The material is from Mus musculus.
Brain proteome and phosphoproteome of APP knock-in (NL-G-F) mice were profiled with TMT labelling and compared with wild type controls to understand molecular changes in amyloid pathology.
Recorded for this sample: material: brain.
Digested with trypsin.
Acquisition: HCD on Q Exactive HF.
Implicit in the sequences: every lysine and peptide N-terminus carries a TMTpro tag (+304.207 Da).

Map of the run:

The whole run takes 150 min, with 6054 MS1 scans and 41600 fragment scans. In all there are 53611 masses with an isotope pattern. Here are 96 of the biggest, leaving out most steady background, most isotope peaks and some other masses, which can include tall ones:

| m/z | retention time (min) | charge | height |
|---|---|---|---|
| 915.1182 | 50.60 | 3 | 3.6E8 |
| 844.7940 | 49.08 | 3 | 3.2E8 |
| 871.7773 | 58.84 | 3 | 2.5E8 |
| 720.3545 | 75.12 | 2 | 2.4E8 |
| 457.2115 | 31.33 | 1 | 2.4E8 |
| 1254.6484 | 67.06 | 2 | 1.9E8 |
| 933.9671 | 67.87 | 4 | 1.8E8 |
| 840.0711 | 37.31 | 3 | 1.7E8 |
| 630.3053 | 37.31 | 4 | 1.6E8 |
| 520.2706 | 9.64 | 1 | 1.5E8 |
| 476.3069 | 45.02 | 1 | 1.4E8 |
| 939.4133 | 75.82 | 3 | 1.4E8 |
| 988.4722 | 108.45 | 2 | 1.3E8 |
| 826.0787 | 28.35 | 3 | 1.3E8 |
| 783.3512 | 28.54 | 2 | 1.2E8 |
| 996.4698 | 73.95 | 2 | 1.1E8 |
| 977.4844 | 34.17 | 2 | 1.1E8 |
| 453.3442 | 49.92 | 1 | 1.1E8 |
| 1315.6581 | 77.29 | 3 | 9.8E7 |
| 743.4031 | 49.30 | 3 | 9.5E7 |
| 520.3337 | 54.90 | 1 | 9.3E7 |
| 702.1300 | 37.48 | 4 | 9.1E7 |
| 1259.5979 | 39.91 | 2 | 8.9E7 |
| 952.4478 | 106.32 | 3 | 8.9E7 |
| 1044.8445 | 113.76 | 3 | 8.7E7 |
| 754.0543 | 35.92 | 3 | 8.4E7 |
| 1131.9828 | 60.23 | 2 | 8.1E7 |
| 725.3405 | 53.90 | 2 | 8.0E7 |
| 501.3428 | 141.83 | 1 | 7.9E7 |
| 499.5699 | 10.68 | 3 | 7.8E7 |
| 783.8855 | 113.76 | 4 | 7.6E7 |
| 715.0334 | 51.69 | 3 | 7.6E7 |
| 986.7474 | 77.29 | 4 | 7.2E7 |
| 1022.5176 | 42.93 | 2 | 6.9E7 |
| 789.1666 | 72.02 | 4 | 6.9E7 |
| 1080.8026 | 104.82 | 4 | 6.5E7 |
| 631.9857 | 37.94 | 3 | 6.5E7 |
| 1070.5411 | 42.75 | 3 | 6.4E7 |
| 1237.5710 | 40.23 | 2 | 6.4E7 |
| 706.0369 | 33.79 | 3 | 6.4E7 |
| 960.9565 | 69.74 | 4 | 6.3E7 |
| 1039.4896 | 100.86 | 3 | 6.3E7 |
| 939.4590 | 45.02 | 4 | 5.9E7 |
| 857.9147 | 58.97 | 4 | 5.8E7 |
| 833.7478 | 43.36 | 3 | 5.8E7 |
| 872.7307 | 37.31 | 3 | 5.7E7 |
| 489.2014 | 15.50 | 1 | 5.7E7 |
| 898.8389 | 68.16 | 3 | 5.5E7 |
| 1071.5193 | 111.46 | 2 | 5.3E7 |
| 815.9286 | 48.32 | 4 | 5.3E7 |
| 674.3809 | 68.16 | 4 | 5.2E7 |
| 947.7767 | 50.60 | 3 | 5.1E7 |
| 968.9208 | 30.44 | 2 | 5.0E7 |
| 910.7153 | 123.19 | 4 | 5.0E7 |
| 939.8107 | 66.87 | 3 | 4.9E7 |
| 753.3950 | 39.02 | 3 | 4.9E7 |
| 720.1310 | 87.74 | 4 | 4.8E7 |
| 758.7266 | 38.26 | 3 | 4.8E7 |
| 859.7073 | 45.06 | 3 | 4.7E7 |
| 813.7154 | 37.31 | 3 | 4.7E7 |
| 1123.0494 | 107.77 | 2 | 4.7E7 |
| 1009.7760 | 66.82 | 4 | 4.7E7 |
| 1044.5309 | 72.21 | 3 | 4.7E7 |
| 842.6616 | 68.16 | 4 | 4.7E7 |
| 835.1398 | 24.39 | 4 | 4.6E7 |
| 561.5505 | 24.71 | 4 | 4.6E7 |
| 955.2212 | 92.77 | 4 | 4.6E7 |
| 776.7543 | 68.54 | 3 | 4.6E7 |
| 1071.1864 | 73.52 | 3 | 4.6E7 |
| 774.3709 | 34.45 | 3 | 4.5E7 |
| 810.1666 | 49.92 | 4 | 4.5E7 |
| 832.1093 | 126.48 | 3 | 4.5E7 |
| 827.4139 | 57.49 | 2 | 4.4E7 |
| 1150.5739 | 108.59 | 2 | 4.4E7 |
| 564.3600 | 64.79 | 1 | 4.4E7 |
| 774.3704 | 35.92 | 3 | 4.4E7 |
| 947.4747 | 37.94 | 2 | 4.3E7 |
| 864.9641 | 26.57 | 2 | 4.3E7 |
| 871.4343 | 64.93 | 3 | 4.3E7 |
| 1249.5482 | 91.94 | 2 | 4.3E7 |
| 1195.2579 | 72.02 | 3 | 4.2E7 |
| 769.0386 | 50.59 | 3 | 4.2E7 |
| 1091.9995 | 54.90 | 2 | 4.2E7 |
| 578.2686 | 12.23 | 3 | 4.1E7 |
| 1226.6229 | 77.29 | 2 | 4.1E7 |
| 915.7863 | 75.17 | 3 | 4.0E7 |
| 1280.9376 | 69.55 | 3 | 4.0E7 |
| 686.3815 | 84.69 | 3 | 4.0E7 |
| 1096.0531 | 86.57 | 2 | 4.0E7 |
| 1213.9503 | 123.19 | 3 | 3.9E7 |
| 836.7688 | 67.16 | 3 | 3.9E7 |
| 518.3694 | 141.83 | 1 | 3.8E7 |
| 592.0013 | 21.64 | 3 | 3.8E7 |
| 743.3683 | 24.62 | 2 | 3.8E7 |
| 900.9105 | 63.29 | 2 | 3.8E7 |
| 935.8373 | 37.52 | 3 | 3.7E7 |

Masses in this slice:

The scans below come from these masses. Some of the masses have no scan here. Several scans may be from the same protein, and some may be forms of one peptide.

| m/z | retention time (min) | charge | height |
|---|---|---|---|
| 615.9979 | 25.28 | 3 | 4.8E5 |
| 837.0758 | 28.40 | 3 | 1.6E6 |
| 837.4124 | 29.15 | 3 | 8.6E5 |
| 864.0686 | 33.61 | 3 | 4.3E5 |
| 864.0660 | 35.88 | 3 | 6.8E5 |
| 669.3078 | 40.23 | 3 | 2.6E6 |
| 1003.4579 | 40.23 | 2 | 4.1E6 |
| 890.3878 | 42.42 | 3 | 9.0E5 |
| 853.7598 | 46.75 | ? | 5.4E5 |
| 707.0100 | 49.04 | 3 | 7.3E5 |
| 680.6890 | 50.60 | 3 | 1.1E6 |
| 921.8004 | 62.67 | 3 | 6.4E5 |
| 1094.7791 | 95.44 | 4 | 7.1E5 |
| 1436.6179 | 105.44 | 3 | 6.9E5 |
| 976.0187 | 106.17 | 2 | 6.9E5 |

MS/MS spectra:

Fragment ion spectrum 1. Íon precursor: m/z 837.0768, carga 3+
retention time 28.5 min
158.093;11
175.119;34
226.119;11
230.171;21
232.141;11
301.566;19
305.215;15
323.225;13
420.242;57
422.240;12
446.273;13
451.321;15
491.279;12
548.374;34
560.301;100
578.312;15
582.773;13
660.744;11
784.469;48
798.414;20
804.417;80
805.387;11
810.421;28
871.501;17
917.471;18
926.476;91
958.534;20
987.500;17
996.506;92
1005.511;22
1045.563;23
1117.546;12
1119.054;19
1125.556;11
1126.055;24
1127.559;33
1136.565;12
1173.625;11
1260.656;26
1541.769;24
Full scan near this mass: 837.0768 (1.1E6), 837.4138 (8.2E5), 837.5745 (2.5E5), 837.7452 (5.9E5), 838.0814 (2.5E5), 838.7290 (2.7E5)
First choice: DAS(+79.97)PGRGSHSQSSSPGALTLGR
Probability: 0.90
Runners-up: DASPGRGS(+79.97)HSQSSSPGALTLGR, 0.10
From: Synapsin-1 (Syn1, O88935)
Peak identities for the leading candidate:
* 175.119 = y1
* 232.141 = y2
* 446.273 = y4
* 784.469 = y8
* 871.501 = y9
* 958.534 = y10
* 1045.563 = y11
* 1173.625 = y12
* 1260.656 = y13
* 1541.769 = y16
* 926.476 = y19^2
* 420.242 = b1
* 491.279 = b2
* 158.093 = y1-17
* 578.312 = y12-18^2
* 917.471 = y19-18^2
* 996.506 = y21-98^2
* 560.301 = b3-98
* 804.417 = parent-98^3
* 226.119 = PGA internal
* 305.215 = cleaved tag

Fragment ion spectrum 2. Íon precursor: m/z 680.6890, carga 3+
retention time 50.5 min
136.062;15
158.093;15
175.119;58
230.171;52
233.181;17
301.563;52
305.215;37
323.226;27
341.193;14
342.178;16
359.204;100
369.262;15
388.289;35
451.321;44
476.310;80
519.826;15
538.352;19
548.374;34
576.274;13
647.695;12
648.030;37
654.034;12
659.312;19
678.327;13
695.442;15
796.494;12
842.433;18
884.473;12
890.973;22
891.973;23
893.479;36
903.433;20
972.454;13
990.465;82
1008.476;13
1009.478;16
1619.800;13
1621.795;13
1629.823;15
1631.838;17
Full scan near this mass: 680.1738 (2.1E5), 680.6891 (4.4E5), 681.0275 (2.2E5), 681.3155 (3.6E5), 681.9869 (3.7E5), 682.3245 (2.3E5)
First choice: KVDSPFSSGS(+79.97)PSR via the M+1 peak
Probability: 0.70
Runners-up: KVDSPFS(+79.97)SGSPSR via the M+1 peak, 0.10; KVDSPFSS(+79.97)GSPSR via the M+1 peak, 0.10
From: 5'-AMP-activated protein kinase subunit gamma-2 (Prkag2, Q91WG5)
Peak identities for the leading candidate:
* 175.119 = y1
* 359.204 = y3
* 369.262 = b1^2
* 476.310 = b3^2
* 519.826 = b4^2
* 158.093 = y1-17
* 341.193 = y3-18
* 342.178 = y3-17
* 659.312 = y7-98
* 903.433 = y9-98
* 990.465 = y10-98
* 647.695 = parent-98^3
* 305.215 = cleaved tag
* 648.030 = parent-98^3 iso1

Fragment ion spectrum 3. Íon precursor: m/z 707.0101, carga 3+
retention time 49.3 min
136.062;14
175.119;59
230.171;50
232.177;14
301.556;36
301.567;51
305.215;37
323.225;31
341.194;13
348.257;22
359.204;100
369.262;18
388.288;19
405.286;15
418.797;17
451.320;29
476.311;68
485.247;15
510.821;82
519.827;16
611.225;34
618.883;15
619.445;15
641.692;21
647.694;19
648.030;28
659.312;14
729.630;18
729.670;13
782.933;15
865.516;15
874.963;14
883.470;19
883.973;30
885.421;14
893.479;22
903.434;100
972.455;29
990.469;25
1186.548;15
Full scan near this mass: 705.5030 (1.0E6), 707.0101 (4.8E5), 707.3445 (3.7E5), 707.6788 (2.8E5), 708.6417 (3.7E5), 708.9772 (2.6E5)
First choice: KVDS(+79.97)PFSSGS(+79.97)PSR
Probability: 0.95
Runners-up: none
From: 5'-AMP-activated protein kinase subunit gamma-2 (Prkag2, Q91WG5)
Peak identities:
* 175.119 = y1
* 359.204 = y3
* 369.262 = b1^2
* 418.797 = b2^2
* 476.311 = b3^2
* 341.194 = y3-18
* 485.247 = y5-98
* 659.312 = y7-98
* 903.434 = y9-98
* 510.821 = b4-98^2
* 305.215 = cleaved tag

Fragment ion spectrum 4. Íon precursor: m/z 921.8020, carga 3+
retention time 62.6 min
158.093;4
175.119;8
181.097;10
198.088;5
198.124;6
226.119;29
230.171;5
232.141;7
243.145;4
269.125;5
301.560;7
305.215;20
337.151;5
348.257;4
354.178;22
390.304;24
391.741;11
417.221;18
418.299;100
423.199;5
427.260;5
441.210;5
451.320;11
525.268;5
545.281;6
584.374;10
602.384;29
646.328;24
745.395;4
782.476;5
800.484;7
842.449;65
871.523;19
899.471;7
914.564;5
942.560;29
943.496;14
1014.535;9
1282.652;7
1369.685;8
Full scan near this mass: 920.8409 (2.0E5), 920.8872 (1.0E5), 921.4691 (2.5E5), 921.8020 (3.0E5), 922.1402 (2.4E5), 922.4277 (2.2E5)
First choice: LPSPTAAPQQSAS(+79.97)QATPVTQGQGR via the M+1 peak
Probability: 0.80
Runners-up: LPSPTAAPQQS(+79.97)ASQATPVTQGQGR via the M+1 peak, 0.20
From: Synapsin-1 (Syn1, O88935)
Peak identities for the leading candidate:
* 175.119 = y1
* 232.141 = y2
* 417.221 = y4
* 545.281 = y5
* 646.328 = y6
* 745.395 = y7
* 842.449 = y8
* 943.496 = y9
* 1014.535 = y10
* 418.299 = b1
* 602.384 = b3
* 800.484 = b5
* 871.523 = b6
* 942.560 = b7
* 158.093 = y1-17
* 1282.652 = y13-98
* 1369.685 = y14-98
* 584.374 = b3-18
* 782.476 = b5-18
* 390.304 = a1
* 914.564 = a7
* 198.124 = PQ-28 internal
* 226.119 = PQ internal
* 354.178 = PQQ internal
* 441.210 = PQQS internal
* 525.268 = PSPTAA internal
* 305.215 = cleaved tag

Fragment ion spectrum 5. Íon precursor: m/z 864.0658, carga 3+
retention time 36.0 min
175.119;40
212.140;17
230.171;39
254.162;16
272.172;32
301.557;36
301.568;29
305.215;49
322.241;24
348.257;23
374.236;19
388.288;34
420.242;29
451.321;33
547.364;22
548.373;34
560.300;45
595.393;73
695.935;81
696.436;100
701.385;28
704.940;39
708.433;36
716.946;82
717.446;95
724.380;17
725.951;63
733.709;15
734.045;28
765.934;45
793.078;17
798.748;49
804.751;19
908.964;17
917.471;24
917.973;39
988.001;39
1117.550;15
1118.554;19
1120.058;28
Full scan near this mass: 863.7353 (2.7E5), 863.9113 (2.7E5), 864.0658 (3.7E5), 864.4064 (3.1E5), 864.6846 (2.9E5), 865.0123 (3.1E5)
First choice: DAS(+79.97)PGRGS(+79.97)HSQSSSPGALTLGR via the M+1 peak
Probability: 0.15
Runners-up: DAS(+79.97)PGRGSHS(+79.97)QSSSPGALTLGR via the M+1 peak, 0.10; DAS(+79.97)PGRGSHSQSSS(+79.97)PGALTLGR via the M+1 peak, 0.10; DAS(+79.97)PGRGSHSQSS(+79.97)SPGALTLGR via the M+1 peak, 0.05; something else, 0.60
From: Synapsin-1 (Syn1, O88935), if the peptide is right
Peak identities for the leading candidate:
* 175.119 = y1
* 420.242 = b1
* 917.471 = y19-98^2
* 560.300 = b3-98
* 305.215 = cleaved tag
* 917.973 = y19-98^2 iso1

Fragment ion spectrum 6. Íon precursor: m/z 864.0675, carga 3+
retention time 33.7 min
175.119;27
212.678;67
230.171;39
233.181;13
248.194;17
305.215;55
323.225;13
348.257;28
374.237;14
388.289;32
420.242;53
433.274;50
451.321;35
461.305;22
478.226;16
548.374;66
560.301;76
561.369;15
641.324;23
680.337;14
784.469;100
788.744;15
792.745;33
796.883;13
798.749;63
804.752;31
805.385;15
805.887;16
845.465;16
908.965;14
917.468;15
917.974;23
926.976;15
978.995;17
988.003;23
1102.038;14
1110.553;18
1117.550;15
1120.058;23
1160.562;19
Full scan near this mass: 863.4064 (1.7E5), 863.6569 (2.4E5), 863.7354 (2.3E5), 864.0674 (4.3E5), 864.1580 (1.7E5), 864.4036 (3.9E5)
First choice: DAS(+79.97)PGRGSHSQSSS(+79.97)PGALTLGR via the M+1 peak
Probability: 0.40
Runners-up: DAS(+79.97)PGRGSHSQSS(+79.97)SPGALTLGR via the M+1 peak, 0.05; DAS(+79.97)PGRGSHS(+79.97)QSSSPGALTLGR via the M+1 peak, 0.05; something else, 0.50
From: Synapsin-1 (Syn1, O88935), if the peptide is right
Peak identities for the leading candidate:
* 175.119 = y1
* 784.469 = y8
* 420.242 = b1
* 917.468 = y19-98^2
* 560.301 = b3-98
* 305.215 = cleaved tag
* 917.974 = y19-98^2 iso1

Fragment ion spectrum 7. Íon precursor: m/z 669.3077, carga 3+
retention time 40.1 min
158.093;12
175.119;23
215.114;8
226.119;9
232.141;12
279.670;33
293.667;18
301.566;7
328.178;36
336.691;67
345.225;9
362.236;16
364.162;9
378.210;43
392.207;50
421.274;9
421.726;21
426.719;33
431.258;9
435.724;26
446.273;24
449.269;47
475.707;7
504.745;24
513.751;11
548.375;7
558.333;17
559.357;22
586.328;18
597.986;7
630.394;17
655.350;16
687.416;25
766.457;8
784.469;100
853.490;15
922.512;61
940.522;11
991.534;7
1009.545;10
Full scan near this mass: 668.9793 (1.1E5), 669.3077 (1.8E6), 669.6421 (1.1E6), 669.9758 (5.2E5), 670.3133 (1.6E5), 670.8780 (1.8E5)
Against scan 1, this peptide measures about 503.31 Da lighter. The peaks in common include that scan's y1, y2, y4 and y8.
First choice: GSHS(+79.97)QSSS(+79.97)PGALTLGR
Probability: 0.95
Runners-up: none
From: Synapsin-1 (Syn1, O88935)
Peak identities:
* 175.119 = y1
* 232.141 = y2
* 345.225 = y3
* 446.273 = y4
* 559.357 = y5
* 630.394 = y6
* 687.416 = y7
* 784.469 = y8
* 362.236 = b1
* 449.269 = b2
* 586.328 = b3
* 293.667 = b3^2
* 158.093 = y1-17
* 215.114 = y2-17
* 766.457 = y8-18
* 853.490 = y9-98
* 940.522 = y10-98
* 431.258 = b2-18
* 655.350 = b4-98
* 328.178 = b4-98^2
* 392.207 = b5-98^2
* 435.724 = b6-98^2
* 475.707 = b6-18^2
* 421.274 = a2
* 558.333 = a3
* 226.119 = PGA internal

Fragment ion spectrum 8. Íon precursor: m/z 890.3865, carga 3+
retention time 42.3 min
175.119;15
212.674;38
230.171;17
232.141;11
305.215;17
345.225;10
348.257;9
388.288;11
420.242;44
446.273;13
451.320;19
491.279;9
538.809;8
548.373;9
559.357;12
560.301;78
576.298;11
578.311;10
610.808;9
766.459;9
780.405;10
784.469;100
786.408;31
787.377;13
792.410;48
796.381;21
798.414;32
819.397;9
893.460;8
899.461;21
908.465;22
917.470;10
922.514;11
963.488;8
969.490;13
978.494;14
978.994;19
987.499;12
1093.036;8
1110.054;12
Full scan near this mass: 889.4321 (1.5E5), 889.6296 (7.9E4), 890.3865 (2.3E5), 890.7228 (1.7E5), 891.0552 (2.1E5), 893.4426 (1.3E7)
First choice: DAS(+79.97)PGRGSHS(+79.97)QSSS(+79.97)PGALTLGR
Probability: 0.20
Runners-up: DAS(+79.97)PGRGSHSQSS(+79.97)S(+79.97)PGALTLGR, 0.20; DASPGRGS(+79.97)HSQSS(+79.97)S(+79.97)PGALTLGR, 0.15; DAS(+79.97)PGRGSHSQS(+79.97)SS(+79.97)PGALTLGR, 0.15; something else, 0.30
From: Synapsin-1 (Syn1, O88935), if the peptide is right
Peak identities for the leading candidate:
* 175.119 = y1
* 232.141 = y2
* 345.225 = y3
* 446.273 = y4
* 559.357 = y5
* 784.469 = y8
* 420.242 = b1
* 491.279 = b2
* 766.459 = y8-18
* 578.311 = y12-98^2
* 560.301 = b3-98
* 576.298 = b9-98^2
* 305.215 = cleaved tag

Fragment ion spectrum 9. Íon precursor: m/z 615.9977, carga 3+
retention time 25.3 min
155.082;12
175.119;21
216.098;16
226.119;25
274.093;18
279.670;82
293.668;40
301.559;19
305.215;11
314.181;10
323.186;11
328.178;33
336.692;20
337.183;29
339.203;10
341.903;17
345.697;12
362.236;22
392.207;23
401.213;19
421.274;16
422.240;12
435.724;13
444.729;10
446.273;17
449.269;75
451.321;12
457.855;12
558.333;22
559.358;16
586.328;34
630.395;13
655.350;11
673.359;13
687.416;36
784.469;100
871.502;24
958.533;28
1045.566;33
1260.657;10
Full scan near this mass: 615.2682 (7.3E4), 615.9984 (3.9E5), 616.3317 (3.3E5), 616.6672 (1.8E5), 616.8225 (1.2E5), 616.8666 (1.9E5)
Relative to scan 7, this peptide measures about 159.93 Da lighter. Recurring here: scan 7's b3, b3^2, y1, y4, y5, y6, y7 and y8.
First choice: GSHSQSSSPGALTLGR
Probability: 0.99
Runners-up: none
From: Synapsin-1 (Syn1, O88935)
Peak identities:
* 175.119 = y1
* 446.273 = y4
* 559.358 = y5
* 630.395 = y6
* 687.416 = y7
* 784.469 = y8
* 871.502 = y9
* 958.533 = y10
* 1045.566 = y11
* 1260.657 = y13
* 362.236 = b1
* 449.269 = b2
* 586.328 = b3
* 293.668 = b3^2
* 673.359 = b4
* 337.183 = b4^2
* 401.213 = b5^2
* 444.729 = b6^2
* 655.350 = b4-18
* 328.178 = b4-18^2
* 392.207 = b5-18^2
* 435.724 = b6-18^2
* 421.274 = a2
* 558.333 = a3
* 155.082 = PG internal
* 216.098 = SQ internal
* 226.119 = PGA internal
* 339.203 = PGAL internal
* 305.215 = cleaved tag

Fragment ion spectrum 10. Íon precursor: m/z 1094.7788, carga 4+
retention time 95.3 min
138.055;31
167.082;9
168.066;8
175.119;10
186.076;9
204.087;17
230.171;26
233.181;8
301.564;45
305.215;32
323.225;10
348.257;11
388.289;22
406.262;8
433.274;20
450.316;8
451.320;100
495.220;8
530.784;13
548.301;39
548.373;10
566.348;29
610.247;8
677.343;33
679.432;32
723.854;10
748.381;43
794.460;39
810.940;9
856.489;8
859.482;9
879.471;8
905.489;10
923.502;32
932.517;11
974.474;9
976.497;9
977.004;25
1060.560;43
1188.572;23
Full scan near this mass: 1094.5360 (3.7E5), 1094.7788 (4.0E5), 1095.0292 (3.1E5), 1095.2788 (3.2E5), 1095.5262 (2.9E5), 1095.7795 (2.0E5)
First choice: QDEAPEVDKHSGS(+79.97)PENLGES(+79.97)TLNIHEDLDK
Probability: 0.30
Runners-up: QDEAPEVDKHS(+79.97)GS(+79.97)PENLGESTLNIHEDLDK, 0.25; QDEAPEVDKHSGS(+79.97)PENLGEST(+79.97)LNIHEDLDK, 0.15; QDEAPEVDKHS(+79.97)GSPENLGES(+79.97)TLNIHEDLDK, 0.05; something else, 0.25
From: Nuclear receptor coactivator 7 (Ncoa7, Q6DFV7), if the peptide is right
Peak identities for the leading candidate:
* 451.320 = y1
* 566.348 = y2
* 679.432 = y3
* 794.460 = y4
* 923.502 = y5
* 1060.560 = y6
* 530.784 = y6^2
* 433.274 = b1
* 548.301 = b2
* 677.343 = b3
* 748.381 = b4
* 974.474 = b6
* 1188.572 = b8
* 810.940 = b9^2
* 879.471 = b10^2
* 905.489 = y5-18
* 495.220 = IHED internal
* 305.215 = cleaved tag

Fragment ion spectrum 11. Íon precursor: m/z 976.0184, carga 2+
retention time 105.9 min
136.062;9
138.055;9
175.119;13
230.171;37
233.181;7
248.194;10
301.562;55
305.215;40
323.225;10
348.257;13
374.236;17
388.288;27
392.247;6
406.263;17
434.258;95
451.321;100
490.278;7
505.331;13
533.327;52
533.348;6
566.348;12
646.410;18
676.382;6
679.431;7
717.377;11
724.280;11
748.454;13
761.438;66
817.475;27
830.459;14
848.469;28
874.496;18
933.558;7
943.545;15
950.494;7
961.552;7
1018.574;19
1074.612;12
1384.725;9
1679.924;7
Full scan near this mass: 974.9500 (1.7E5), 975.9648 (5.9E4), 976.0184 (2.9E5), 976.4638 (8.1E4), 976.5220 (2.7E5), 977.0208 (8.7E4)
First choice: EVLDSLGSS(+79.97)LDK
Probability: 0.90
Runners-up: EVLDSLGS(+79.97)SLDK, 0.10
From: Nuclear receptor coactivator 7 (Ncoa7, Q6DFV7)
Peak identities for the leading candidate:
* 451.321 = y1
* 566.348 = y2
* 679.431 = y3
* 434.258 = b1
* 533.327 = b2
* 646.410 = b3
* 761.438 = b4
* 848.469 = b5
* 961.552 = b6
* 1018.574 = b7
* 748.454 = y4-98
* 830.459 = b5-18
* 943.545 = b6-18
* 406.263 = a1
* 505.331 = a2
* 933.558 = a6
* 305.215 = cleaved tag

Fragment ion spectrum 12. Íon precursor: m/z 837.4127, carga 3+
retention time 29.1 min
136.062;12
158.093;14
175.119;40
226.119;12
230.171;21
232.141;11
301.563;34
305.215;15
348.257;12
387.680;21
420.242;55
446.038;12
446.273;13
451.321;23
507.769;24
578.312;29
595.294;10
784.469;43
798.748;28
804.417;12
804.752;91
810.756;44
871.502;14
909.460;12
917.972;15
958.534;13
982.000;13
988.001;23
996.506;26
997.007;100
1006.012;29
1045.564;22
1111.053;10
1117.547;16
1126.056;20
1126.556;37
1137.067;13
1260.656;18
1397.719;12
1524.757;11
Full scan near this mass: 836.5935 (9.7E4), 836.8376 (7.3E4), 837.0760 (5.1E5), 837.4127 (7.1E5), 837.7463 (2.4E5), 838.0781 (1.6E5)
First choice: DASPGRGS(+79.97)HSQSSSPGALTLGR via the M+1 peak
Probability: 0.95
Runners-up: DAS(+79.97)PGRGSHSQSSSPGALTLGR via the M+1 peak, 0.05
From: Synapsin-1 (Syn1, O88935)
Peak identities for the leading candidate:
* 175.119 = y1
* 232.141 = y2
* 446.273 = y4
* 784.469 = y8
* 871.502 = y9
* 958.534 = y10
* 1045.564 = y11
* 1260.656 = y13
* 1397.719 = y14
* 420.242 = b1
* 578.312 = b3
* 158.093 = y1-17
* 996.506 = y21-98^2
* 507.769 = b8-98^2
* 804.417 = parent-98^3
* 226.119 = PGA internal
* 305.215 = cleaved tag
* 804.752 = parent-98^3 iso1
* 997.007 = y21-98^2 iso1

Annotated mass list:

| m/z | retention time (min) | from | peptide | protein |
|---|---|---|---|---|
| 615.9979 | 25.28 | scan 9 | GSHSQSSSPGALTLGR | Syn1 |
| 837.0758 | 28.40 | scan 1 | DAS(+79.97)PGRGSHSQSSSPGALTLGR (site uncertain) | Syn1 |
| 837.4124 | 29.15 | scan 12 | DASPGRGS(+79.97)HSQSSSPGALTLGR via the M+1 peak (site uncertain) | Syn1 |
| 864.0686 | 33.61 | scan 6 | DAS(+79.97)PGRGSHSQSSS(+79.97)PGALTLGR via the M+1 peak (only a guess) | Syn1, if the peptide is right |
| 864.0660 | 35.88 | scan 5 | DAS(+79.97)PGRGS(+79.97)HSQSSSPGALTLGR via the M+1 peak (only a guess) | Syn1, if the peptide is right |
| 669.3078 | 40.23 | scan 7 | GSHS(+79.97)QSSS(+79.97)PGALTLGR | Syn1 |
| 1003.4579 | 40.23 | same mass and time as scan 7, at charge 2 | GSHS(+79.97)QSSS(+79.97)PGALTLGR | Syn1 |
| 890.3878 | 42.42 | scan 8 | DAS(+79.97)PGRGSHS(+79.97)QSSS(+79.97)PGALTLGR (only a guess) | Syn1, if the peptide is right |
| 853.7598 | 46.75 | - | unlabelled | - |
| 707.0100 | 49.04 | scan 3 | KVDS(+79.97)PFSSGS(+79.97)PSR | Prkag2 |
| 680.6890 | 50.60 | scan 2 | KVDSPFSSGS(+79.97)PSR via the M+1 peak (site uncertain) | Prkag2 |
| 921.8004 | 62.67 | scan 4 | LPSPTAAPQQSAS(+79.97)QATPVTQGQGR via the M+1 peak (site uncertain) | Syn1 |
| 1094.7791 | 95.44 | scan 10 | QDEAPEVDKHSGS(+79.97)PENLGES(+79.97)TLNIHEDLDK (only a guess) | Ncoa7, if the peptide is right |
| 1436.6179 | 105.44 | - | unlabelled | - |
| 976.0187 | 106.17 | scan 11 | EVLDSLGSS(+79.97)LDK (site uncertain) | Ncoa7 |

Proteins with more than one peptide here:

- Scans 1, 4, 7, 9 and 12: 3 peptides of Synapsin-1 (Syn1, O88935). These scans cover residues 425-446 and 508-531 of its 706 residues. Scans 5, 6 and 8 may belong here too.